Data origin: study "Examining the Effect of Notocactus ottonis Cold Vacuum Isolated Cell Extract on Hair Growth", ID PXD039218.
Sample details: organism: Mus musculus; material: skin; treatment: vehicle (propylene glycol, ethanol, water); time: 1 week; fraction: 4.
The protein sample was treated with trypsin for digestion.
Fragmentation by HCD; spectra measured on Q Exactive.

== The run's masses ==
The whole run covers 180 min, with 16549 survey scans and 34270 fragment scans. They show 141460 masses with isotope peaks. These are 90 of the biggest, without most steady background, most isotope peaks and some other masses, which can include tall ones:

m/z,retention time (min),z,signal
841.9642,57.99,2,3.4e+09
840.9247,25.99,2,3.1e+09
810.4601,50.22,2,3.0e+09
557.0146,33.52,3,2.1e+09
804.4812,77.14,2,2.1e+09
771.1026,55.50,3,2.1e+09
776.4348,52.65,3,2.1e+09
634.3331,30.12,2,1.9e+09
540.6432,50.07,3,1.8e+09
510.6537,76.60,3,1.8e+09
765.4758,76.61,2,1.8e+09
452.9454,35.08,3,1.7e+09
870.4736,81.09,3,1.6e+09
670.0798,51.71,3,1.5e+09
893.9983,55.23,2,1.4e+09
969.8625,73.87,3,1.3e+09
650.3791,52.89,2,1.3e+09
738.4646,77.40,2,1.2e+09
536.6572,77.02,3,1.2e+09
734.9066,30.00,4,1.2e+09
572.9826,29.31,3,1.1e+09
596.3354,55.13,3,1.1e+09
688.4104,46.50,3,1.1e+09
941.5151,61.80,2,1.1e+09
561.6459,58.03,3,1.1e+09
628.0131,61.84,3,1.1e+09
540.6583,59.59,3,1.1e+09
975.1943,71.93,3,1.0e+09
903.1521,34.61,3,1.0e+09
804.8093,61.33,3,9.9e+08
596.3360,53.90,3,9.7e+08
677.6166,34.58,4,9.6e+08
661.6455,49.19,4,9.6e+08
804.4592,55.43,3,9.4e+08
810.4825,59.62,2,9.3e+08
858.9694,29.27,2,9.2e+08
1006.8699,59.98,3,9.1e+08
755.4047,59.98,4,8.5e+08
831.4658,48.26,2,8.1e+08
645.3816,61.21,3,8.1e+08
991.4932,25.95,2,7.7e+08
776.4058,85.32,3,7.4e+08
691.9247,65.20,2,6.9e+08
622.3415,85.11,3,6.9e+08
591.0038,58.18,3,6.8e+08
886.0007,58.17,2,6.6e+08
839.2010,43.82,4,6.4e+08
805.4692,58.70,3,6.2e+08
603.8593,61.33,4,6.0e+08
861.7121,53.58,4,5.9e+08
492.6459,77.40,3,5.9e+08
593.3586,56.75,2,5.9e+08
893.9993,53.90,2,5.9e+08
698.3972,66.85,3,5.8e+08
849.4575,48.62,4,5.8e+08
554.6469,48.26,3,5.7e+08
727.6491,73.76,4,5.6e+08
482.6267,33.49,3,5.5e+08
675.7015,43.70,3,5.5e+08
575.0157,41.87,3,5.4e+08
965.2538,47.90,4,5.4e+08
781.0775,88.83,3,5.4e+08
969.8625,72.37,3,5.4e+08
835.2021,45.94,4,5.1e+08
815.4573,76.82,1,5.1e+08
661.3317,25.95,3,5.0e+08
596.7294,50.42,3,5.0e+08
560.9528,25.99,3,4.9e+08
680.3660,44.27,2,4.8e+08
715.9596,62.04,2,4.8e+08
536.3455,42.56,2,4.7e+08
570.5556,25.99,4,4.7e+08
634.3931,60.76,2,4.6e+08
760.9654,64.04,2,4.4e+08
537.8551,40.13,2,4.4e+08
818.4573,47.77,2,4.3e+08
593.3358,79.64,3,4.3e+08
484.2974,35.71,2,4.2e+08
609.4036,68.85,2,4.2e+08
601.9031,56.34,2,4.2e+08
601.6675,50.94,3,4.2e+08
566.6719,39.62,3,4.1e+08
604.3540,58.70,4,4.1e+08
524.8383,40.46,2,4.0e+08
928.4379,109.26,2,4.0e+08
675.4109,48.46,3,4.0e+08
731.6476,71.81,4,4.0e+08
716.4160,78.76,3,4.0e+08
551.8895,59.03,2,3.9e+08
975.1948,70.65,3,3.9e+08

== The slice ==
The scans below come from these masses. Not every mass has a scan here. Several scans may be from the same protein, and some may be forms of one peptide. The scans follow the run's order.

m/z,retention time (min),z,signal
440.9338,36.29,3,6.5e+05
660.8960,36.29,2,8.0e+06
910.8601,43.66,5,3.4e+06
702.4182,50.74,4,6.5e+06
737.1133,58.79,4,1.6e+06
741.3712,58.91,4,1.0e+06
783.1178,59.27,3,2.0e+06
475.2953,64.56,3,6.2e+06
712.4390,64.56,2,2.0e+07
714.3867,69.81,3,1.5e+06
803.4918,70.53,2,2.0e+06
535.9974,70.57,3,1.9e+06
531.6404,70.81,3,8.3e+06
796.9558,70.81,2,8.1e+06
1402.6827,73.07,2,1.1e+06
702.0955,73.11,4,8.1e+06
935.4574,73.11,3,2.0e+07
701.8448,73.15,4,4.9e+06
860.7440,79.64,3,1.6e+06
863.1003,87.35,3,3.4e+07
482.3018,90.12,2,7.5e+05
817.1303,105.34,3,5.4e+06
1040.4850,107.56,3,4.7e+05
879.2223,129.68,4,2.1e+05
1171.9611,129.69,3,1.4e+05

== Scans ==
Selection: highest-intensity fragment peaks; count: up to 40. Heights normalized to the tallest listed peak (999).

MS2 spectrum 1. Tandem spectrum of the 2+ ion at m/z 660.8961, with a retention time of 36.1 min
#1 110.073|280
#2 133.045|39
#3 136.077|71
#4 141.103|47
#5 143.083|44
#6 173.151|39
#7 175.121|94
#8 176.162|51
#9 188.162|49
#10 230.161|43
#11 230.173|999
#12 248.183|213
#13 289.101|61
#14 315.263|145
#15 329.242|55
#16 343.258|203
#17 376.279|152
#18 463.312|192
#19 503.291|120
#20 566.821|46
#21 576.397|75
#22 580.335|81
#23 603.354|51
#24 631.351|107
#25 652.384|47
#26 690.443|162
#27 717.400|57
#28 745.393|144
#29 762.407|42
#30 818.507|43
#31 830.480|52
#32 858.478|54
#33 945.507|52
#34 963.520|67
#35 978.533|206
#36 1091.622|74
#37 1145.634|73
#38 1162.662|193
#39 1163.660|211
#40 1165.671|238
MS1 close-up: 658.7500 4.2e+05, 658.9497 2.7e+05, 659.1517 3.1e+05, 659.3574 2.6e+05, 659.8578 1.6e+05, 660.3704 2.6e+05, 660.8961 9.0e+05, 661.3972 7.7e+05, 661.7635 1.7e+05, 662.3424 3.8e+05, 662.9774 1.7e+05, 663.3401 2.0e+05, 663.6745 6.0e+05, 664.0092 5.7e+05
Best hit: [TMT6plex]-IC[Carbamidomethyl]QNLSK[TMT6plex]
P(correct): 99%
From: Vitamin D-binding protein (Gc, P21614, Mus musculus)
Fragment assignments:
#1 110.073|280 <n/a>
#2 133.045|39 <immonium C(cam)>
#3 136.077|71 <n/a>
#4 141.103|47 <n/a>
#5 143.083|44 <n/a>
#6 173.151|39 <n/a>
#7 175.121|94 <n/a>
#8 176.162|51 <n/a>
#9 188.162|49 <n/a>
#10 230.161|43 <n/a>
#11 230.173|999 <intact tag>
#12 248.183|213 <n/a>
#13 289.101|61 <n/a>
#14 315.263|145 <a1+>
#15 329.242|55 <n/a>
#16 343.258|203 <b1+>
#17 376.279|152 <y1+>
#18 463.312|192 <y2+>
#19 503.291|120 <b2+>
#20 566.821|46 <n/a>
#21 576.397|75 <y3+>
#22 580.335|81 <n/a>
#23 603.354|51 <a3+>
#24 631.351|107 <b3+>
#25 652.384|47 <p-NH3++>
#26 690.443|162 <y4+>
#27 717.400|57 <a4+>
#28 745.393|144 <b4+>
#29 762.407|42 <n/a>
#30 818.507|43 <y5+>
#31 830.480|52 <a5+>
#32 858.478|54 <b5+>
#33 945.507|52 <b6+>
#34 963.520|67 <n/a>
#35 978.533|206 <y6+>
#36 1091.622|74 <n/a>
#37 1145.634|73 <n/a>
#38 1162.662|193 <n/a>
#39 1163.660|211 <n/a>
#40 1165.671|238 <n/a>

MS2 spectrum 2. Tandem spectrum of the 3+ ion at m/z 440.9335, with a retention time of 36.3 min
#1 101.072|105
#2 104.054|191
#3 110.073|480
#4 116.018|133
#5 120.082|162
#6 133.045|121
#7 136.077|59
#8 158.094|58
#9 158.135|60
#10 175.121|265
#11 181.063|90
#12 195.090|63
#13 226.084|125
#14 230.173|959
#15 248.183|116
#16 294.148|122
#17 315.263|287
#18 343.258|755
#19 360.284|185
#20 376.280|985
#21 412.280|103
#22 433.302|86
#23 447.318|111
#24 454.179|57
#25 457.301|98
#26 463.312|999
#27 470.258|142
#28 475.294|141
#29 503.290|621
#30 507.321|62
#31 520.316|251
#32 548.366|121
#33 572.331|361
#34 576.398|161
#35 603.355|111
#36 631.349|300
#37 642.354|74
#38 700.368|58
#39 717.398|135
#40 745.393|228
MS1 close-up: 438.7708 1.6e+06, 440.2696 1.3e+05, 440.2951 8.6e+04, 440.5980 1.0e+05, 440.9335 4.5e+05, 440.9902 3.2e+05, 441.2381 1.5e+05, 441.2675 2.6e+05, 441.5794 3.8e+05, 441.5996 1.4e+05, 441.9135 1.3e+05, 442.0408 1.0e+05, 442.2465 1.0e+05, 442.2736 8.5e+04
Same neutral mass as scan 1, in a different charge state and at about the same time. Recurring here: that scan's b1+, b2+, b3+, b4+, y1+, y2+ and y3+.
Best hit: [TMT6plex]-IC[Carbamidomethyl]QNLSK[TMT6plex]
P(correct): 99%
From: Vitamin D-binding protein (Gc, P21614, Mus musculus)
Fragment assignments:
#1 101.072|105 <immonium Q>
#2 104.054|191 <n/a>
#3 110.073|480 <n/a>
#4 116.018|133 <n/a>
#5 120.082|162 <n/a>
#6 133.045|121 <immonium C(cam)>
#7 136.077|59 <n/a>
#8 158.094|58 <n/a>
#9 158.135|60 <n/a>
#10 175.121|265 <n/a>
#11 181.063|90 <n/a>
#12 195.090|63 <n/a>
#13 226.084|125 <n/a>
#14 230.173|959 <intact tag>
#15 248.183|116 <n/a>
#16 294.148|122 <n/a>
#17 315.263|287 <a1+>
#18 343.258|755 <b1+>
#19 360.284|185 <n/a>
#20 376.280|985 <y1+>
#21 412.280|103 <n/a>
#22 433.302|86 <n/a>
#23 447.318|111 <n/a>
#24 454.179|57 <n/a>
#25 457.301|98 <n/a>
#26 463.312|999 <y2+>
#27 470.258|142 <n/a>
#28 475.294|141 <a2+>
#29 503.290|621 <b2+>
#30 507.321|62 <n/a>
#31 520.316|251 <n/a>
#32 548.366|121 <n/a>
#33 572.331|361 <n/a>
#34 576.398|161 <y3+>
#35 603.355|111 <a3+>
#36 631.349|300 <b3+>
#37 642.354|74 <n/a>
#38 700.368|58 <n/a>
#39 717.398|135 <a4+>
#40 745.393|228 <b4+>

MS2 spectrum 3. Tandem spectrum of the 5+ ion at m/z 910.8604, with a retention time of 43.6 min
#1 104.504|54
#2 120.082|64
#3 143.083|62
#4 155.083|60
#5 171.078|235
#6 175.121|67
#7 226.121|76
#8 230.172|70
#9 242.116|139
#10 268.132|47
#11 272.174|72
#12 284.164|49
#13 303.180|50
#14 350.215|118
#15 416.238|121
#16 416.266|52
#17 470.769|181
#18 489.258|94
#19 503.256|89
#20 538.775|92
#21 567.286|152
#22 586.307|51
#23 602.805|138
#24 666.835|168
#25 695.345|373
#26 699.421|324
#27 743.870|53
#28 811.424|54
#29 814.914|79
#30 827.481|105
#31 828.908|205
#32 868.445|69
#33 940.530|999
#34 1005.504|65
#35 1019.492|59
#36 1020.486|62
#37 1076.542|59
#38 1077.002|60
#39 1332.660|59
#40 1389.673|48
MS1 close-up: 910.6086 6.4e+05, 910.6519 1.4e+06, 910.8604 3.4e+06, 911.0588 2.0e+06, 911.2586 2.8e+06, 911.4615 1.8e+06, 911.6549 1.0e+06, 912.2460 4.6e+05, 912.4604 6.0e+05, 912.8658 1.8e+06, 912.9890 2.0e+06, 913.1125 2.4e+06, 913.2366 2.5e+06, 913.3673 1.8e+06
Best hit: unidentified

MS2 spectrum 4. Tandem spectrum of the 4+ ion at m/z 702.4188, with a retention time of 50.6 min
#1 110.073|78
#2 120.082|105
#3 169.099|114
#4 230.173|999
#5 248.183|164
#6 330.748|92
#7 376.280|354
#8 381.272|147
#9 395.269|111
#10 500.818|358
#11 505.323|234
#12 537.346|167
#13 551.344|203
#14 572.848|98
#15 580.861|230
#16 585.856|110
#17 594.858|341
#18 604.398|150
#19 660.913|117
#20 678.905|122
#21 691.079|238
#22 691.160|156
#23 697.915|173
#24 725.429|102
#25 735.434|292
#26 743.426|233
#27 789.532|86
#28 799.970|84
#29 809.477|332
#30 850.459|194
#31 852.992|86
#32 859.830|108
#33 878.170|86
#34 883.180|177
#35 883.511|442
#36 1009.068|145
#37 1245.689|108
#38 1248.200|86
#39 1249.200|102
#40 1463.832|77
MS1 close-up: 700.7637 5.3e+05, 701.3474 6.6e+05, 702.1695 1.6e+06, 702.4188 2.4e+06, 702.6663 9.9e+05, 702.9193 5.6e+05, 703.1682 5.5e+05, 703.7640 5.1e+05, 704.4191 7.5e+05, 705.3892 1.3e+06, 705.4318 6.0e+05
Best hit: [TMT6plex]-TK[TMT6plex]TPNTSPAELK[TMT6plex]DMVEK[TMT6plex] at M+1
P(correct): 99%
From: Vitamin D-binding protein (Gc, P21614, Mus musculus)
Fragment assignments:
#1 110.073|78 <n/a>
#2 120.082|105 <n/a>
#3 169.099|114 <int(PA)>
#4 230.173|999 <intact tag>
#5 248.183|164 <n/a>
#6 330.748|92 <n/a>
#7 376.280|354 <y1+>
#8 381.272|147 <n/a>
#9 395.269|111 <b3++>
#10 500.818|358 <b5++>
#11 505.323|234 <y2+>
#12 537.346|167 <n/a>
#13 551.344|203 <b6++>
#14 572.848|98 <n/a>
#15 580.861|230 <n/a>
#16 585.856|110 <b7-H2O++>
#17 594.858|341 <b7++>
#18 604.398|150 <y3+>
#19 660.913|117 <y7++>
#20 678.905|122 <b9++>
#21 691.079|238 <b13+++>
#22 691.160|156 <n/a>
#23 697.915|173 <p-NH3++++>
#24 725.429|102 <y8++>
#25 735.434|292 <y4+>
#26 743.426|233 <b10++>
#27 789.532|86 <b3+>
#28 799.970|84 <b11++>
#29 809.477|332 <y10++>
#30 850.459|194 <y5+>
#31 852.992|86 <y11++>
#32 859.830|108 <n/a>
#33 878.170|86 <n/a>
#34 883.180|177 <n/a>
#35 883.511|442 <n/a>
#36 1009.068|145 <y14++>
#37 1245.689|108 <n/a>
#38 1248.200|86 <n/a>
#39 1249.200|102 <n/a>
#40 1463.832|77 <n/a>

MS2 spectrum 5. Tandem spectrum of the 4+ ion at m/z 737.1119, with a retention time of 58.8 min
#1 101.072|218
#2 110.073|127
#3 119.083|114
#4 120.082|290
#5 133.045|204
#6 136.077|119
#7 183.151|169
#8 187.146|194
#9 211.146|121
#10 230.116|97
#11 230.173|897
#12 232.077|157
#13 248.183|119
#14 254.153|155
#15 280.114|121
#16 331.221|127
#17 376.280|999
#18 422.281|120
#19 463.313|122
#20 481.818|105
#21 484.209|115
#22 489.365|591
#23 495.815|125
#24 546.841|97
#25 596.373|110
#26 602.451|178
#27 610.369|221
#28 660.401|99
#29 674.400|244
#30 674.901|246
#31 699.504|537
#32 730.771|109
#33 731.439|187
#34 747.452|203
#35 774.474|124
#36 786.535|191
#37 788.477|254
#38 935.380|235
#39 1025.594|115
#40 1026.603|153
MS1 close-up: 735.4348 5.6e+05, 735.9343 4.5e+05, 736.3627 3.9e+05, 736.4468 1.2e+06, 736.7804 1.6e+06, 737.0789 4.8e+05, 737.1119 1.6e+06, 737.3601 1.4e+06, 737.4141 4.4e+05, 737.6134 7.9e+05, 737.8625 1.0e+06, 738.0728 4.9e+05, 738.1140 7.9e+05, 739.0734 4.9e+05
Best hit: TLREC[Carbamidomethyl]C[Carbamidomethyl]DTQDSVAC[Carbamidomethyl]FSTQSPLLK[TMT6plex]
P(correct): 90%
From: Vitamin D-binding protein (Gc, P21614, Mus musculus)
Fragment assignments:
#1 101.072|218 <immonium Q>
#2 110.073|127 <n/a>
#3 119.083|114 <n/a>
#4 120.082|290 <immonium F>
#5 133.045|204 <immonium C(cam)>
#6 136.077|119 <n/a>
#7 183.151|169 <n/a>
#8 187.146|194 <a2+>
#9 211.146|121 <n/a>
#10 230.116|97 <n/a>
#11 230.173|897 <intact tag>
#12 232.077|157 <n/a>
#13 248.183|119 <n/a>
#14 254.153|155 <n/a>
#15 280.114|121 <n/a>
#16 331.221|127 <n/a>
#17 376.280|999 <y1+>
#18 422.281|120 <n/a>
#19 463.313|122 <n/a>
#20 481.818|105 <n/a>
#21 484.209|115 <n/a>
#22 489.365|591 <y2+>
#23 495.815|125 <n/a>
#24 546.841|97 <n/a>
#25 596.373|110 <n/a>
#26 602.451|178 <y3+>
#27 610.369|221 <n/a>
#28 660.401|99 <n/a>
#29 674.400|244 <n/a>
#30 674.901|246 <n/a>
#31 699.504|537 <y4+>
#32 730.771|109 <n/a>
#33 731.439|187 <n/a>
#34 747.452|203 <n/a>
#35 774.474|124 <n/a>
#36 786.535|191 <y5+>
#37 788.477|254 <n/a>
#38 935.380|235 <b7+>
#39 1025.594|115 <n/a>
#40 1026.603|153 <n/a>

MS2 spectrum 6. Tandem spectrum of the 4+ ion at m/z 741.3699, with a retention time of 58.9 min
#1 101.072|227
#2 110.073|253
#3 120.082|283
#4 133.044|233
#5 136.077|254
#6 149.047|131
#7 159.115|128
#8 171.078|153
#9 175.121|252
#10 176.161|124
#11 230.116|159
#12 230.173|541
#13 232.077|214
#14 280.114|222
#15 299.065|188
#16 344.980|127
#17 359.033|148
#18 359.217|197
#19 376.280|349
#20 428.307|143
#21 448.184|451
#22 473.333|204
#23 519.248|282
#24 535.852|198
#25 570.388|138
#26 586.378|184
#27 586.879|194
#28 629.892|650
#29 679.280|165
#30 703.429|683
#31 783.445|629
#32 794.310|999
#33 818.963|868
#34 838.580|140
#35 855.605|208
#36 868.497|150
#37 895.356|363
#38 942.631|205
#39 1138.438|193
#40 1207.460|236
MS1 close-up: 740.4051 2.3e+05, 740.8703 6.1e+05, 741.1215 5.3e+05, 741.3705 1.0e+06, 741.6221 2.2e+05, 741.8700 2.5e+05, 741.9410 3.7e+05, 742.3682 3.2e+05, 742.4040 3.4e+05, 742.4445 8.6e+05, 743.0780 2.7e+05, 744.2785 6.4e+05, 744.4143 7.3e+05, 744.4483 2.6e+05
Best hit: [TMT6plex]-EC[Carbamidomethyl]C[Carbamidomethyl]DTQDSVAC[Carbamidomethyl]FSTQSPLLK[TMT6plex]R at M+2
P(correct): 98%
From: Vitamin D-binding protein (Gc, P21614, Mus musculus)
Fragment assignments:
#1 101.072|227 <immonium Q>
#2 110.073|253 <n/a>
#3 120.082|283 <immonium F>
#4 133.044|233 <immonium C(cam)>
#5 136.077|254 <n/a>
#6 149.047|131 <n/a>
#7 159.115|128 <n/a>
#8 171.078|153 <n/a>
#9 175.121|252 <y1+>
#10 176.161|124 <n/a>
#11 230.116|159 <int(TQ)>
#12 230.173|541 <intact tag>
#13 232.077|214 <int(AC[Carbamidomethyl])>
#14 280.114|222 <n/a>
#15 299.065|188 <n/a>
#16 344.980|127 <n/a>
#17 359.033|148 <n/a>
#18 359.217|197 <b1+>
#19 376.280|349 <n/a>
#20 428.307|143 <y5++>
#21 448.184|451 <n/a>
#22 473.333|204 <n/a>
#23 519.248|282 <b2+>
#24 535.852|198 <y7++>
#25 570.388|138 <n/a>
#26 586.378|184 <y8++>
#27 586.879|194 <y8++ 13C>
#28 629.892|650 <y9++>
#29 679.280|165 <b3+>
#30 703.429|683 <y10++>
#31 783.445|629 <y11++>
#32 794.310|999 <b4+>
#33 818.963|868 <y12++>
#34 838.580|140 <y5-NH3+>
#35 855.605|208 <y5+>
#36 868.497|150 <y13++>
#37 895.356|363 <b5+>
#38 942.631|205 <y6+>
#39 1138.438|193 <b7+>
#40 1207.460|236 <b8-H2O+>

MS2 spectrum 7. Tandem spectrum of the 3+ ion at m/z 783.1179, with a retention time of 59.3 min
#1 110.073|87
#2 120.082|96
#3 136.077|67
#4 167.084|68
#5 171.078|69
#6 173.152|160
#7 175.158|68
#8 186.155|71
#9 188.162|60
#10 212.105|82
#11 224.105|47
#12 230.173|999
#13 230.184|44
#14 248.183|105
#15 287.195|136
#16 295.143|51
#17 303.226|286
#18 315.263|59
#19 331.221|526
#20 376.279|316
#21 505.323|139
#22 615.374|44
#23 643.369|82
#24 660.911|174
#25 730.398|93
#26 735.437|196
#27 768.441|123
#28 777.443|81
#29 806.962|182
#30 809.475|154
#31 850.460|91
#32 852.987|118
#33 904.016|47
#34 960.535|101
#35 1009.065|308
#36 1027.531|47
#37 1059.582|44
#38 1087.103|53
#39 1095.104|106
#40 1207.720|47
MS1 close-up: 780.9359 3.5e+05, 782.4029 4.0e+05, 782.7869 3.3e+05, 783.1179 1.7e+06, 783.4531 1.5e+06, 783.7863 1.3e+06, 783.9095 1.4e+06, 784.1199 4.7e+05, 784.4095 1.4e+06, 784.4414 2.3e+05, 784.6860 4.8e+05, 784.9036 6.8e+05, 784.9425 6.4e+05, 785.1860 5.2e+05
Best hit: [TMT6plex]-TPNTSPAELK[TMT6plex]DMVEK[TMT6plex]
P(correct): 99%
From: Vitamin D-binding protein (Gc, P21614, Mus musculus)
Fragment assignments:
#1 110.073|87 <n/a>
#2 120.082|96 <n/a>
#3 136.077|67 <n/a>
#4 167.084|68 <n/a>
#5 171.078|69 <n/a>
#6 173.152|160 <n/a>
#7 175.158|68 <n/a>
#8 186.155|71 <n/a>
#9 188.162|60 <n/a>
#10 212.105|82 <int(PN)>
#11 224.105|47 <n/a>
#12 230.173|999 <intact tag>
#13 230.184|44 <n/a>
#14 248.183|105 <n/a>
#15 287.195|136 <n/a>
#16 295.143|51 <n/a>
#17 303.226|286 <a1+>
#18 315.263|59 <n/a>
#19 331.221|526 <b1+>
#20 376.279|316 <y1+>
#21 505.323|139 <y2+>
#22 615.374|44 <a4+>
#23 643.369|82 <b4+>
#24 660.911|174 <y7++>
#25 730.398|93 <b5+>
#26 735.437|196 <y4+>
#27 768.441|123 <n/a>
#28 777.443|81 <p-NH3+++>
#29 806.962|182 <b11++>
#30 809.475|154 <y10++>
#31 850.460|91 <y5+>
#32 852.987|118 <y11++>
#33 904.016|47 <n/a>
#34 960.535|101 <y13++>
#35 1009.065|308 <y14++>
#36 1027.531|47 <b8+>
#37 1059.582|44 <n/a>
#38 1087.103|53 <n/a>
#39 1095.104|106 <n/a>
#40 1207.720|47 <y6+>

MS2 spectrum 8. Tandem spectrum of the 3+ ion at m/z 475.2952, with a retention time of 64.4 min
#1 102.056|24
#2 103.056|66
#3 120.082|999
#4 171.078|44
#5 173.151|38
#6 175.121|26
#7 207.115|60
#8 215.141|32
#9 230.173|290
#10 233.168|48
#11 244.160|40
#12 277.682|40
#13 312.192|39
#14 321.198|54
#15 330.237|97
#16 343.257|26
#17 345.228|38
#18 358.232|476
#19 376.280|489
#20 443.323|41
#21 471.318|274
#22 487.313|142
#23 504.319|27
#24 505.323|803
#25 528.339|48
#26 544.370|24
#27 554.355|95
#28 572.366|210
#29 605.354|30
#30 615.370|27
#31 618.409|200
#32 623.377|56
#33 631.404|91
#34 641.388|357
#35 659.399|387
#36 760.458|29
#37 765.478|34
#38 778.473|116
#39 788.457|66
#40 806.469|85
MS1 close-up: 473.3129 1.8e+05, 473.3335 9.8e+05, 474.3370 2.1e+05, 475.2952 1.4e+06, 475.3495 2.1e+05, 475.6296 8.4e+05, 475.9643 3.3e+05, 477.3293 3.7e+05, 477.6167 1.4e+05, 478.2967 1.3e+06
Best hit: [TMT6plex]-QLTSFIEK[TMT6plex]
P(correct): 99%
From: Vitamin D-binding protein (Gc, P21614, Mus musculus)
Fragment assignments:
#1 102.056|24 <immonium E>
#2 103.056|66 <n/a>
#3 120.082|999 <immonium F>
#4 171.078|44 <n/a>
#5 173.151|38 <n/a>
#6 175.121|26 <n/a>
#7 207.115|60 <n/a>
#8 215.141|32 <int(LT)>
#9 230.173|290 <intact tag>
#10 233.168|48 <n/a>
#11 244.160|40 <y2-H2O++>
#12 277.682|40 <n/a>
#13 312.192|39 <n/a>
#14 321.198|54 <n/a>
#15 330.237|97 <a1+>
#16 343.257|26 <n/a>
#17 345.228|38 <n/a>
#18 358.232|476 <b1+>
#19 376.280|489 <y1+>
#20 443.323|41 <a2+>
#21 471.318|274 <b2+>
#22 487.313|142 <y2-H2O+>
#23 504.319|27 <n/a>
#24 505.323|803 <y2+>
#25 528.339|48 <n/a>
#26 544.370|24 <a3+>
#27 554.355|95 <b3-H2O+>
#28 572.366|210 <b3+>
#29 605.354|30 <n/a>
#30 615.370|27 <n/a>
#31 618.409|200 <y3+>
#32 623.377|56 <n/a>
#33 631.404|91 <a4+>
#34 641.388|357 <b4-H2O+>
#35 659.399|387 <b4+>
#36 760.458|29 <n/a>
#37 765.478|34 <y4+>
#38 778.473|116 <a5+>
#39 788.457|66 <b5-H2O+>
#40 806.469|85 <b5+>

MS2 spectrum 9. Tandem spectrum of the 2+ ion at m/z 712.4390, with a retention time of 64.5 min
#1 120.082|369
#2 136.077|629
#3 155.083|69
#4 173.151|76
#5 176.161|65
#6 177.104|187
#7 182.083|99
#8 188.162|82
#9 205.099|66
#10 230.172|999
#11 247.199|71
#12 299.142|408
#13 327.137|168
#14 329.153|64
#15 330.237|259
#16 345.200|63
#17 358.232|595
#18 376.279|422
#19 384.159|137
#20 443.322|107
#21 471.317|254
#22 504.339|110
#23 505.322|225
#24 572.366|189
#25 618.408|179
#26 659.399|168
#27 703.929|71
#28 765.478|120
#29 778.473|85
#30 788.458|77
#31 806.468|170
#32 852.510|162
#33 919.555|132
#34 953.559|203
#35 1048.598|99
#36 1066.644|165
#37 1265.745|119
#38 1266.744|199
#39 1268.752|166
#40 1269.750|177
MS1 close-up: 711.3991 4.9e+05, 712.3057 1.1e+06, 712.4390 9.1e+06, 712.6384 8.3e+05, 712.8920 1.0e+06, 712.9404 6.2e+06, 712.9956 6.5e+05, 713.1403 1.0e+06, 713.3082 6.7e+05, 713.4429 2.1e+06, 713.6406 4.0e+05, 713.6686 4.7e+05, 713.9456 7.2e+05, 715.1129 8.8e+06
Same neutral mass as scan 8, in a different charge state and at about the same time. Shared peaks include that scan's b2+, b3+, b4+, b5+, y1+, y2+, y3+ and y4+.
Best hit: [TMT6plex]-QLTSFIEK[TMT6plex]
P(correct): 99%
From: Vitamin D-binding protein (Gc, P21614, Mus musculus)
Fragment assignments:
#1 120.082|369 <immonium F>
#2 136.077|629 <n/a>
#3 155.083|69 <n/a>
#4 173.151|76 <n/a>
#5 176.161|65 <n/a>
#6 177.104|187 <n/a>
#7 182.083|99 <n/a>
#8 188.162|82 <n/a>
#9 205.099|66 <n/a>
#10 230.172|999 <intact tag>
#11 247.199|71 <n/a>
#12 299.142|408 <n/a>
#13 327.137|168 <n/a>
#14 329.153|64 <n/a>
#15 330.237|259 <a1+>
#16 345.200|63 <n/a>
#17 358.232|595 <b1+>
#18 376.279|422 <y1+>
#19 384.159|137 <n/a>
#20 443.322|107 <a2+>
#21 471.317|254 <b2+>
#22 504.339|110 <n/a>
#23 505.322|225 <y2+>
#24 572.366|189 <b3+>
#25 618.408|179 <y3+>
#26 659.399|168 <b4+>
#27 703.929|71 <p-NH3++>
#28 765.478|120 <y4+>
#29 778.473|85 <a5+>
#30 788.458|77 <b5-H2O+>
#31 806.468|170 <b5+>
#32 852.510|162 <y5+>
#33 919.555|132 <b6+>
#34 953.559|203 <y6+>
#35 1048.598|99 <b7+>
#36 1066.644|165 <y7+>
#37 1265.745|119 <n/a>
#38 1266.744|199 <n/a>
#39 1268.752|166 <n/a>
#40 1269.750|177 <n/a>

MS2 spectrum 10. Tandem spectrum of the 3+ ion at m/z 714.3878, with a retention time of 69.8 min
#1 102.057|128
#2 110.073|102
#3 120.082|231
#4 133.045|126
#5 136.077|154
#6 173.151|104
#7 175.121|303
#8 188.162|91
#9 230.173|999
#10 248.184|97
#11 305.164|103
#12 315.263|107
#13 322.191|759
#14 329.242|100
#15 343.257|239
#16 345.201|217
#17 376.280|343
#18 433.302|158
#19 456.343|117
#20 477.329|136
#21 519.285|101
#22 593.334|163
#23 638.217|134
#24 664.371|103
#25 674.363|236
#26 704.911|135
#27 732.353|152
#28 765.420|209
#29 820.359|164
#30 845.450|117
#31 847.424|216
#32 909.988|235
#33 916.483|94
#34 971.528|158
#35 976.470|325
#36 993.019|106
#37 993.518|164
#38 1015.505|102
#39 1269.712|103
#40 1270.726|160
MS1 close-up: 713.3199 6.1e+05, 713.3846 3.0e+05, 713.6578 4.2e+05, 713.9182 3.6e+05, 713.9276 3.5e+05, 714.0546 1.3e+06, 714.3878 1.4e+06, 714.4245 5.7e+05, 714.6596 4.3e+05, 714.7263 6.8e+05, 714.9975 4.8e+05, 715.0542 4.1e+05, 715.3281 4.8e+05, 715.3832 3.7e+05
Best hit: [TMT6plex]-VC[Carbamidomethyl]NELAMLGK[TMT6plex]EDFR at M+1
P(correct): 90%
From: Vitamin D-binding protein (Gc, P21614, Mus musculus)
Fragment assignments:
#1 102.057|128 <immonium E>
#2 110.073|102 <n/a>
#3 120.082|231 <immonium F>
#4 133.045|126 <immonium C(cam)>
#5 136.077|154 <n/a>
#6 173.151|104 <n/a>
#7 175.121|303 <y1+>
#8 188.162|91 <n/a>
#9 230.173|999 <intact tag>
#10 248.184|97 <n/a>
#11 305.164|103 <y2-NH3+>
#12 315.263|107 <n/a>
#13 322.191|759 <y2+>
#14 329.242|100 <b1+>
#15 343.257|239 <n/a>
#16 345.201|217 <n/a>
#17 376.280|343 <n/a>
#18 433.302|158 <n/a>
#19 456.343|117 <n/a>
#20 477.329|136 <n/a>
#21 519.285|101 <n/a>
#22 593.334|163 <n/a>
#23 638.217|134 <n/a>
#24 664.371|103 <n/a>
#25 674.363|236 <n/a>
#26 704.911|135 <n/a>
#27 732.353|152 <n/a>
#28 765.420|209 <n/a>
#29 820.359|164 <n/a>
#30 845.450|117 <b5+>
#31 847.424|216 <n/a>
#32 909.988|235 <b12++>
#33 916.483|94 <b6+>
#34 971.528|158 <n/a>
#35 976.470|325 <n/a>
#36 993.019|106 <n/a>
#37 993.518|164 <n/a>
#38 1015.505|102 <n/a>
#39 1269.712|103 <n/a>
#40 1270.726|160 <n/a>

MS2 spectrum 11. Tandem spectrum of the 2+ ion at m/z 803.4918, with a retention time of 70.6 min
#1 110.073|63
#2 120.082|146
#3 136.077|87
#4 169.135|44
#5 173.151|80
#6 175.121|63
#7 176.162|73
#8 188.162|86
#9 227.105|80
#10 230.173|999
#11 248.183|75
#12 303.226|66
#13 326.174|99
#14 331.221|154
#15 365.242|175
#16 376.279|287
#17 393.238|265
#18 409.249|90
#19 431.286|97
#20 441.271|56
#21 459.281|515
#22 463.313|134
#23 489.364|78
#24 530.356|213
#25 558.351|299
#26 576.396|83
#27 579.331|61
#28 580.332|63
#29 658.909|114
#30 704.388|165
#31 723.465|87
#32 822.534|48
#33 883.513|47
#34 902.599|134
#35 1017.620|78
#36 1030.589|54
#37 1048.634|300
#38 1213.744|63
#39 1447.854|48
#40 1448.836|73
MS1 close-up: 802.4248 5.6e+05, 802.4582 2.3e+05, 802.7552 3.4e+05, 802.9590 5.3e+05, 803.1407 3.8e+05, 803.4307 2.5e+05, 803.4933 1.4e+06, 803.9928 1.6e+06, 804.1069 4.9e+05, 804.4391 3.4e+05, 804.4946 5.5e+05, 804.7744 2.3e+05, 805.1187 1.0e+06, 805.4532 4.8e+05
Best hit: [TMT6plex]-TQVPEVFLSK[TMT6plex]
P(correct): 99%
From: Vitamin D-binding protein (Gc, P21614, Mus musculus)
Fragment assignments:
#1 110.073|63 <n/a>
#2 120.082|146 <immonium F>
#3 136.077|87 <n/a>
#4 169.135|44 <n/a>
#5 173.151|80 <n/a>
#6 175.121|63 <n/a>
#7 176.162|73 <n/a>
#8 188.162|86 <n/a>
#9 227.105|80 <int(PE)>
#10 230.173|999 <intact tag>
#11 248.183|75 <n/a>
#12 303.226|66 <a1+>
#13 326.174|99 <int(VPE)>
#14 331.221|154 <b1+>
#15 365.242|175 <n/a>
#16 376.279|287 <y1+>
#17 393.238|265 <n/a>
#18 409.249|90 <n/a>
#19 431.286|97 <a2+>
#20 441.271|56 <b2-H2O+>
#21 459.281|515 <b2+>
#22 463.313|134 <y2+>
#23 489.364|78 <n/a>
#24 530.356|213 <a3+>
#25 558.351|299 <b3+>
#26 576.396|83 <y3+>
#27 579.331|61 <n/a>
#28 580.332|63 <n/a>
#29 658.909|114 <n/a>
#30 704.388|165 <n/a>
#31 723.465|87 <y4+>
#32 822.534|48 <y5+>
#33 883.513|47 <b6+>
#34 902.599|134 <n/a>
#35 1017.620|78 <n/a>
#36 1030.589|54 <b7+>
#37 1048.634|300 <y7+>
#38 1213.744|63 <n/a>
#39 1447.854|48 <n/a>
#40 1448.836|73 <n/a>

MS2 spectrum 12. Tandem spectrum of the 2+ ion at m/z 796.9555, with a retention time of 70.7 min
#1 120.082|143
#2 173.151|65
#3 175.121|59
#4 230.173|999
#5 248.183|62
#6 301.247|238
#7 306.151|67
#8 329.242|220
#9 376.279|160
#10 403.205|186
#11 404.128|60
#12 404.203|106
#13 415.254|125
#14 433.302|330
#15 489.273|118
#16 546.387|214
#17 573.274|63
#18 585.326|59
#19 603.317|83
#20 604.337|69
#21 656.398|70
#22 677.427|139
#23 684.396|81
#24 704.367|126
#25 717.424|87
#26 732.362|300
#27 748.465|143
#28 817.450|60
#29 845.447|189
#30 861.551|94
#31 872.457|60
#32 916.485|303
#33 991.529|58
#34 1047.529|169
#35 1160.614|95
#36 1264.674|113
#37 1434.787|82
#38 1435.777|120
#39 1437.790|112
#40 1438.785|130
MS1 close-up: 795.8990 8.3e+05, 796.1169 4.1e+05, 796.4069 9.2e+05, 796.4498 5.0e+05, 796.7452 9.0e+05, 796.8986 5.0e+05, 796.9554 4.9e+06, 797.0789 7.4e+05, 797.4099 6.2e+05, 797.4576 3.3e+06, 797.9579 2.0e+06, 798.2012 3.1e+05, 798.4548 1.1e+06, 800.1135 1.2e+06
Best hit: [TMT6plex]-VC[Carbamidomethyl]NELAMLGK[TMT6plex]
P(correct): 99%
From: Vitamin D-binding protein (Gc, P21614, Mus musculus)
Fragment assignments:
#1 120.082|143 <n/a>
#2 173.151|65 <n/a>
#3 175.121|59 <n/a>
#4 230.173|999 <intact tag>
#5 248.183|62 <n/a>
#6 301.247|238 <a1+>
#7 306.151|67 <n/a>
#8 329.242|220 <b1+>
#9 376.279|160 <y1+>
#10 403.205|186 <n/a>
#11 404.128|60 <int(C[Carbamidomethyl]NE)>
#12 404.203|106 <n/a>
#13 415.254|125 <n/a>
#14 433.302|330 <y2+>
#15 489.273|118 <b2+>
#16 546.387|214 <y3+>
#17 573.274|63 <n/a>
#18 585.326|59 <n/a>
#19 603.317|83 <b3+>
#20 604.337|69 <n/a>
#21 656.398|70 <n/a>
#22 677.427|139 <y4+>
#23 684.396|81 <n/a>
#24 704.367|126 <a4+>
#25 717.424|87 <n/a>
#26 732.362|300 <b4+>
#27 748.465|143 <y5+>
#28 817.450|60 <a5+>
#29 845.447|189 <b5+>
#30 861.551|94 <y6+>
#31 872.457|60 <n/a>
#32 916.485|303 <b6+>
#33 991.529|58 <n/a>
#34 1047.529|169 <b7+>
#35 1160.614|95 <b8+>
#36 1264.674|113 <y9+>
#37 1434.787|82 <n/a>
#38 1435.777|120 <n/a>
#39 1437.790|112 <n/a>
#40 1438.785|130 <n/a>

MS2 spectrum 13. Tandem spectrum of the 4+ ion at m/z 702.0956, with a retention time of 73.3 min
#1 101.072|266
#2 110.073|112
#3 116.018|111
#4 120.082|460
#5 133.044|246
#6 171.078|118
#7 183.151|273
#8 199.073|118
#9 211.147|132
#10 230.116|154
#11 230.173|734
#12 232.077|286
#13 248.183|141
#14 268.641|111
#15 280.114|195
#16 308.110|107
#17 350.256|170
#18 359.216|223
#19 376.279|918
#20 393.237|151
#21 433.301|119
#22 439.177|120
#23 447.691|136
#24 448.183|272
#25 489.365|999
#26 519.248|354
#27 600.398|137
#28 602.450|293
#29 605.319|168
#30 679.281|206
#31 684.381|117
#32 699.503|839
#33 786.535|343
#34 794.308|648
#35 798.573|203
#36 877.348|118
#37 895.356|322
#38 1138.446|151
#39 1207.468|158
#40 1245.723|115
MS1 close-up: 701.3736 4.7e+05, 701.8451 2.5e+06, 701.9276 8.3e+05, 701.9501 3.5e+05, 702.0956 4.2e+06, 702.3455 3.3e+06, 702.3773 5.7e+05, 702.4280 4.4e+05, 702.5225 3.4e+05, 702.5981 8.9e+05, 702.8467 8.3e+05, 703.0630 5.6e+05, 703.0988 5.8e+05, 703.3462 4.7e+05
Best hit: [TMT6plex]-EC[Carbamidomethyl]C[Carbamidomethyl]DTQDSVAC[Carbamidomethyl]FSTQSPLLK[TMT6plex] at M+1
P(correct): 99%
From: Vitamin D-binding protein (Gc, P21614, Mus musculus)
Fragment assignments:
#1 101.072|266 <immonium Q>
#2 110.073|112 <n/a>
#3 116.018|111 <n/a>
#4 120.082|460 <immonium F>
#5 133.044|246 <immonium C(cam)>
#6 171.078|118 <n/a>
#7 183.151|273 <int(PL-CO)>
#8 199.073|118 <n/a>
#9 211.147|132 <int(PL)>
#10 230.116|154 <int(TQ)>
#11 230.173|734 <intact tag>
#12 232.077|286 <int(AC[Carbamidomethyl])>
#13 248.183|141 <n/a>
#14 268.641|111 <n/a>
#15 280.114|195 <int(C[Carbamidomethyl]F-CO)>
#16 308.110|107 <int(C[Carbamidomethyl]F)>
#17 350.256|170 <y4++>
#18 359.216|223 <b1+>
#19 376.279|918 <y1+>
#20 393.237|151 <n/a>
#21 433.301|119 <n/a>
#22 439.177|120 <n/a>
#23 447.691|136 <n/a>
#24 448.183|272 <n/a>
#25 489.365|999 <y2+>
#26 519.248|354 <b2+>
#27 600.398|137 <n/a>
#28 602.450|293 <y3+>
#29 605.319|168 <n/a>
#30 679.281|206 <b3+>
#31 684.381|117 <n/a>
#32 699.503|839 <y4+>
#33 786.535|343 <y5+>
#34 794.308|648 <b4+>
#35 798.573|203 <n/a>
#36 877.348|118 <b5-H2O+>
#37 895.356|322 <b5+>
#38 1138.446|151 <b7+>
#39 1207.468|158 <b8-H2O+>
#40 1245.723|115 <n/a>

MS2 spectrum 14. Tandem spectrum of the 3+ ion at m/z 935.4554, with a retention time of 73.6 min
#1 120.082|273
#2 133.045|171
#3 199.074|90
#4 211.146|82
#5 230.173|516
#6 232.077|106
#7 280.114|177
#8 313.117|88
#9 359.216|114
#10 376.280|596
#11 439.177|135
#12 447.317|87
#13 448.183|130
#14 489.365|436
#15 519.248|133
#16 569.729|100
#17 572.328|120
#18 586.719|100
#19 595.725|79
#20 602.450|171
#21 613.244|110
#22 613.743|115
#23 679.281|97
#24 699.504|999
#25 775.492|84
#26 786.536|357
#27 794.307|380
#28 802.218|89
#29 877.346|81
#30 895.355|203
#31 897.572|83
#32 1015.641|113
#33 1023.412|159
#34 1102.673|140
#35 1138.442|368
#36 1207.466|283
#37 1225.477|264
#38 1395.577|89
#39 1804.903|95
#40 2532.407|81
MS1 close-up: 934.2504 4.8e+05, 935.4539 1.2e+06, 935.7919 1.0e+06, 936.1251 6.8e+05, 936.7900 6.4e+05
Relative to scan 5, the neutral mass is about 141.07 Da lighter. The peaks in common include scan 5's y1+, y2+, y3+, y4+ and y5+. Moved by the same mass: scan 5's b7+ to 794.307 (b4+ here).
Best hit: [TMT6plex]-EC[Carbamidomethyl]C[Carbamidomethyl]DTQDSVAC[Carbamidomethyl]FSTQSPLLK[TMT6plex]
P(correct): 99%
From: Vitamin D-binding protein (Gc, P21614, Mus musculus)
Fragment assignments:
#1 120.082|273 <immonium F>
#2 133.045|171 <immonium C(cam)>
#3 199.074|90 <n/a>
#4 211.146|82 <int(PL)>
#5 230.173|516 <intact tag>
#6 232.077|106 <int(AC[Carbamidomethyl])>
#7 280.114|177 <n/a>
#8 313.117|88 <n/a>
#9 359.216|114 <b1+>
#10 376.280|596 <y1+>
#11 439.177|135 <n/a>
#12 447.317|87 <n/a>
#13 448.183|130 <n/a>
#14 489.365|436 <y2+>
#15 519.248|133 <b2+>
#16 569.729|100 <n/a>
#17 572.328|120 <n/a>
#18 586.719|100 <n/a>
#19 595.725|79 <n/a>
#20 602.450|171 <y3+>
#21 613.244|110 <n/a>
#22 613.743|115 <n/a>
#23 679.281|97 <b3+>
#24 699.504|999 <y4+>
#25 775.492|84 <n/a>
#26 786.536|357 <y5+>
#27 794.307|380 <b4+>
#28 802.218|89 <n/a>
#29 877.346|81 <b5-H2O+>
#30 895.355|203 <b5+>
#31 897.572|83 <y6-NH3+>
#32 1015.641|113 <y7+>
#33 1023.412|159 <b6+>
#34 1102.673|140 <y8+>
#35 1138.442|368 <b7+>
#36 1207.466|283 <b8-H2O+>
#37 1225.477|264 <b8+>
#38 1395.577|89 <b10+>
#39 1804.903|95 <n/a>
#40 2532.407|81 <n/a>

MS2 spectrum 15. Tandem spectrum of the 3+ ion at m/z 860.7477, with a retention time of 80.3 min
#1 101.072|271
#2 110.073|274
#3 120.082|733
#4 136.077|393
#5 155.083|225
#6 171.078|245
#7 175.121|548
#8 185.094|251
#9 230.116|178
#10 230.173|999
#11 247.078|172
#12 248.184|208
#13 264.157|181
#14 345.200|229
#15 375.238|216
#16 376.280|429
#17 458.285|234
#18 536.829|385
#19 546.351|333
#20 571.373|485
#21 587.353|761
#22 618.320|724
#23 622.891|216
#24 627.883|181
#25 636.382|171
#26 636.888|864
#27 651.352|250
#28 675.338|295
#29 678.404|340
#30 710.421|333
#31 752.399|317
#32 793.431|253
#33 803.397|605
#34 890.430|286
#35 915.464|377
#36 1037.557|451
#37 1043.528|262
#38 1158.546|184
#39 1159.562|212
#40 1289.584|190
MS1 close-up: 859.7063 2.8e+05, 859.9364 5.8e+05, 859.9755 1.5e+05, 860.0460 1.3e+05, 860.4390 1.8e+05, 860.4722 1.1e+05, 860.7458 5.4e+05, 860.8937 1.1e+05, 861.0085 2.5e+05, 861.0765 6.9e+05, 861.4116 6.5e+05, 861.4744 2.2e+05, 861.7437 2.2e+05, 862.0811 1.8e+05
Best hit: [TMT6plex]-DLC[Carbamidomethyl]GQSTTQAMDQYTFELSR
P(correct): 99%
From: Vitamin D-binding protein (Gc, P21614, Mus musculus)
Fragment assignments:
#1 101.072|271 <immonium Q>
#2 110.073|274 <n/a>
#3 120.082|733 <immonium F>
#4 136.077|393 <immonium Y>
#5 155.083|225 <n/a>
#6 171.078|245 <n/a>
#7 175.121|548 <y1+>
#8 185.094|251 <n/a>
#9 230.116|178 <int(TQ)>
#10 230.173|999 <intact tag>
#11 247.078|172 <int(MD)>
#12 248.184|208 <n/a>
#13 264.157|181 <n/a>
#14 345.200|229 <b1+>
#15 375.238|216 <y3+>
#16 376.280|429 <n/a>
#17 458.285|234 <b2+>
#18 536.829|385 <n/a>
#19 546.351|333 <n/a>
#20 571.373|485 <n/a>
#21 587.353|761 <n/a>
#22 618.320|724 <b3+>
#23 622.891|216 <n/a>
#24 627.883|181 <n/a>
#25 636.382|171 <n/a>
#26 636.888|864 <n/a>
#27 651.352|250 <y5+>
#28 675.338|295 <b4+>
#29 678.404|340 <n/a>
#30 710.421|333 <n/a>
#31 752.399|317 <y6+>
#32 793.431|253 <n/a>
#33 803.397|605 <b5+>
#34 890.430|286 <b6+>
#35 915.464|377 <y7+>
#36 1037.557|451 <n/a>
#37 1043.528|262 <y8+>
#38 1158.546|184 <y9+>
#39 1159.562|212 <n/a>
#40 1289.584|190 <y10+>

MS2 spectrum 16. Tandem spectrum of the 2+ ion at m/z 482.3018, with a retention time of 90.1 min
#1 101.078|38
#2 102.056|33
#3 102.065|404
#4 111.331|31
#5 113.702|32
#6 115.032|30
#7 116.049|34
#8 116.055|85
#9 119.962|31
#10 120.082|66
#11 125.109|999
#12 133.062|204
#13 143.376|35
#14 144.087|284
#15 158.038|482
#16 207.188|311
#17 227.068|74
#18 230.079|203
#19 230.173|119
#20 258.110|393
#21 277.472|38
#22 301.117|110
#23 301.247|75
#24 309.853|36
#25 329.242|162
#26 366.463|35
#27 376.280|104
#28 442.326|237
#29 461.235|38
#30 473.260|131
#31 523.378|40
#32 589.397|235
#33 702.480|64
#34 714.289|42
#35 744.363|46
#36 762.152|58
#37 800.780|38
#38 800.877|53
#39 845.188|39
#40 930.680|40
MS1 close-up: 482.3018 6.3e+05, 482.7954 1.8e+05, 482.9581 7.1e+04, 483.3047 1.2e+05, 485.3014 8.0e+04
Best hit: no confident match

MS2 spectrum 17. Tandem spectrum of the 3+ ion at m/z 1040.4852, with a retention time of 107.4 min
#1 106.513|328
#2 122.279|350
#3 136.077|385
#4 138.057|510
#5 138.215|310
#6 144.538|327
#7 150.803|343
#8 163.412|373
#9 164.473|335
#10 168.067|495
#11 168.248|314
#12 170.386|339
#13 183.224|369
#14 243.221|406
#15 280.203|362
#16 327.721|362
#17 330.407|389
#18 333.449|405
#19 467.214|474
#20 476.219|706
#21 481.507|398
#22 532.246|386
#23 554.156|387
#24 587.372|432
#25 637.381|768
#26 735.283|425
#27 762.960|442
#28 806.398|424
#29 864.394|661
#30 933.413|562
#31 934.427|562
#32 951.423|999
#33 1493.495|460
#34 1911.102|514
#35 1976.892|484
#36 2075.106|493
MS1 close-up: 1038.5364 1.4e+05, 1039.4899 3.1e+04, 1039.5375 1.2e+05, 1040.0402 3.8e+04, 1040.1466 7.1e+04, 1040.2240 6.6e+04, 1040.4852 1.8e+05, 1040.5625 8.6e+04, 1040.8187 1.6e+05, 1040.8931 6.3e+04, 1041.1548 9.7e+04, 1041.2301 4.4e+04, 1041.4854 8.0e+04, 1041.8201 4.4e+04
Best hit: [TMT6plex]-C[Carbamidomethyl]C[Carbamidomethyl]SINSPPLYC[Carbamidomethyl]SSQIDAEMIDTLQS at M+1
P(correct): 60%
From: Vitamin D-binding protein (Gc, P21614, Mus musculus), if the peptide is right
Fragment assignments:
#1 106.513|328 <n/a>
#2 122.279|350 <n/a>
#3 136.077|385 <immonium Y>
#4 138.057|510 <n/a>
#5 138.215|310 <n/a>
#6 144.538|327 <n/a>
#7 150.803|343 <n/a>
#8 163.412|373 <n/a>
#9 164.473|335 <n/a>
#10 168.067|495 <n/a>
#11 168.248|314 <n/a>
#12 170.386|339 <n/a>
#13 183.224|369 <n/a>
#14 243.221|406 <n/a>
#15 280.203|362 <n/a>
#16 327.721|362 <n/a>
#17 330.407|389 <n/a>
#18 333.449|405 <n/a>
#19 467.214|474 <n/a>
#20 476.219|706 <n/a>
#21 481.507|398 <n/a>
#22 532.246|386 <n/a>
#23 554.156|387 <n/a>
#24 587.372|432 <n/a>
#25 637.381|768 <n/a>
#26 735.283|425 <n/a>
#27 762.960|442 <n/a>
#28 806.398|424 <n/a>
#29 864.394|661 <b5+>
#30 933.413|562 <b6-H2O+>
#31 934.427|562 <n/a>
#32 951.423|999 <b6+>
#33 1493.495|460 <n/a>
#34 1911.102|514 <n/a>
#35 1976.892|484 <n/a>
#36 2075.106|493 <n/a>

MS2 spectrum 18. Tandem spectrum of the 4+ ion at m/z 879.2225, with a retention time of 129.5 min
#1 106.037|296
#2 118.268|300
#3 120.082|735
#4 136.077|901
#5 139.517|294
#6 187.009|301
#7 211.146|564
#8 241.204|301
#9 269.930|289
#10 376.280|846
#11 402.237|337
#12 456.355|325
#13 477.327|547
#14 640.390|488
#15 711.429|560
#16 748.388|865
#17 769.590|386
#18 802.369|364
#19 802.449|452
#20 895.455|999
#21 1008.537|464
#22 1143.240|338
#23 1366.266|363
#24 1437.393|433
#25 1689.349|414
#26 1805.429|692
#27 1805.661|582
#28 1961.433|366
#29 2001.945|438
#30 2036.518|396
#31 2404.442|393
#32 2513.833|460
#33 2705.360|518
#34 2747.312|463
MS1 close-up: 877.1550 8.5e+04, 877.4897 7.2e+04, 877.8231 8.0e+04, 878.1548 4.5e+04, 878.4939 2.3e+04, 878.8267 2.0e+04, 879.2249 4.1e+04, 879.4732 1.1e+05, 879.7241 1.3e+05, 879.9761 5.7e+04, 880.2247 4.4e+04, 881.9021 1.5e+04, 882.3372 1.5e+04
Best hit: [TMT6plex]-GFADQFLYEYSSNYGQAPLPLLVAYTK[TMT6plex]
P(correct): 90%
From: Vitamin D-binding protein (Gc, P21614, Mus musculus)
Fragment assignments:
#1 106.037|296 <n/a>
#2 118.268|300 <n/a>
#3 120.082|735 <immonium F>
#4 136.077|901 <immonium Y>
#5 139.517|294 <n/a>
#6 187.009|301 <n/a>
#7 211.146|564 <n/a>
#8 241.204|301 <n/a>
#9 269.930|289 <n/a>
#10 376.280|846 <y1+>
#11 402.237|337 <n/a>
#12 456.355|325 <n/a>
#13 477.327|547 <y2+>
#14 640.390|488 <y3+>
#15 711.429|560 <y4+>
#16 748.388|865 <b5+>
#17 769.590|386 <n/a>
#18 802.369|364 <n/a>
#19 802.449|452 <n/a>
#20 895.455|999 <b6+>
#21 1008.537|464 <b7+>
#22 1143.240|338 <n/a>
#23 1366.266|363 <n/a>
#24 1437.393|433 <n/a>
#25 1689.349|414 <n/a>
#26 1805.429|692 <n/a>
#27 1805.661|582 <n/a>
#28 1961.433|366 <n/a>
#29 2001.945|438 <n/a>
#30 2036.518|396 <n/a>
#31 2404.442|393 <n/a>
#32 2513.833|460 <n/a>
#33 2705.360|518 <n/a>
#34 2747.312|463 <n/a>

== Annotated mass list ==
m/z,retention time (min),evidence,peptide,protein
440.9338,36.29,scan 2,[TMT6plex]-IC[Carbamidomethyl]QNLSK[TMT6plex],Gc
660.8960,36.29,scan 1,[TMT6plex]-IC[Carbamidomethyl]QNLSK[TMT6plex],Gc
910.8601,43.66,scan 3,no label,-
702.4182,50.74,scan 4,[TMT6plex]-TK[TMT6plex]TPNTSPAELK[TMT6plex]DMVEK[TMT6plex] at M+1,Gc
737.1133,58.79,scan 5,TLREC[Carbamidomethyl]C[Carbamidomethyl]DTQDSVAC[Carbamidomethyl]FSTQSPLLK[TMT6plex],Gc
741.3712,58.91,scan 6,[TMT6plex]-EC[Carbamidomethyl]C[Carbamidomethyl]DTQDSVAC[Carbamidomethyl]FSTQSPLLK[TMT6plex]R at M+2,Gc
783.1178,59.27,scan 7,[TMT6plex]-TPNTSPAELK[TMT6plex]DMVEK[TMT6plex],Gc
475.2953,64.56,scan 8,[TMT6plex]-QLTSFIEK[TMT6plex],Gc
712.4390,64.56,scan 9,[TMT6plex]-QLTSFIEK[TMT6plex],Gc
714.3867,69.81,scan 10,[TMT6plex]-VC[Carbamidomethyl]NELAMLGK[TMT6plex]EDFR at M+1,Gc
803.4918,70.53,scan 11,[TMT6plex]-TQVPEVFLSK[TMT6plex],Gc
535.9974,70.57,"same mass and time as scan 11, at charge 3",[TMT6plex]-TQVPEVFLSK[TMT6plex],Gc
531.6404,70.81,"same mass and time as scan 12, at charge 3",[TMT6plex]-VC[Carbamidomethyl]NELAMLGK[TMT6plex],Gc
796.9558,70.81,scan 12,[TMT6plex]-VC[Carbamidomethyl]NELAMLGK[TMT6plex],Gc
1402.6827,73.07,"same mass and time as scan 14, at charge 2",[TMT6plex]-EC[Carbamidomethyl]C[Carbamidomethyl]DTQDSVAC[Carbamidomethyl]FSTQSPLLK[TMT6plex],Gc
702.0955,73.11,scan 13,[TMT6plex]-EC[Carbamidomethyl]C[Carbamidomethyl]DTQDSVAC[Carbamidomethyl]FSTQSPLLK[TMT6plex] at M+1,Gc
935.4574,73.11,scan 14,[TMT6plex]-EC[Carbamidomethyl]C[Carbamidomethyl]DTQDSVAC[Carbamidomethyl]FSTQSPLLK[TMT6plex],Gc
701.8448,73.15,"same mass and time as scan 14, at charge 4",[TMT6plex]-EC[Carbamidomethyl]C[Carbamidomethyl]DTQDSVAC[Carbamidomethyl]FSTQSPLLK[TMT6plex],Gc
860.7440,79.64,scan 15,[TMT6plex]-DLC[Carbamidomethyl]GQSTTQAMDQYTFELSR,Gc
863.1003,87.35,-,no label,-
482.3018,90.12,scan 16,no label,-
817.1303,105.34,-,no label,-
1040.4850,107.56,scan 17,[TMT6plex]-C[Carbamidomethyl]C[Carbamidomethyl]SINSPPLYC[Carbamidomethyl]SSQIDAEMIDTLQS at M+1 (uncertain),"Gc, if the peptide is right"
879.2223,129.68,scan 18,[TMT6plex]-GFADQFLYEYSSNYGQAPLPLLVAYTK[TMT6plex],Gc
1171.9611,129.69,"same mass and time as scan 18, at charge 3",[TMT6plex]-GFADQFLYEYSSNYGQAPLPLLVAYTK[TMT6plex],Gc

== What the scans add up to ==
- Scans 1, 2, 4, 5, 6, 7, 8, 9, 10, 11, 12, 13, 14, 15 and 18: 12 peptides of Vitamin D-binding protein (Gc, P21614, Mus musculus). These scans cover residues 28-41, 154-180, 285-291, 333-352, 354-363, 371-402 and 428-444 of its 476 residues. Scan 17 may belong here too.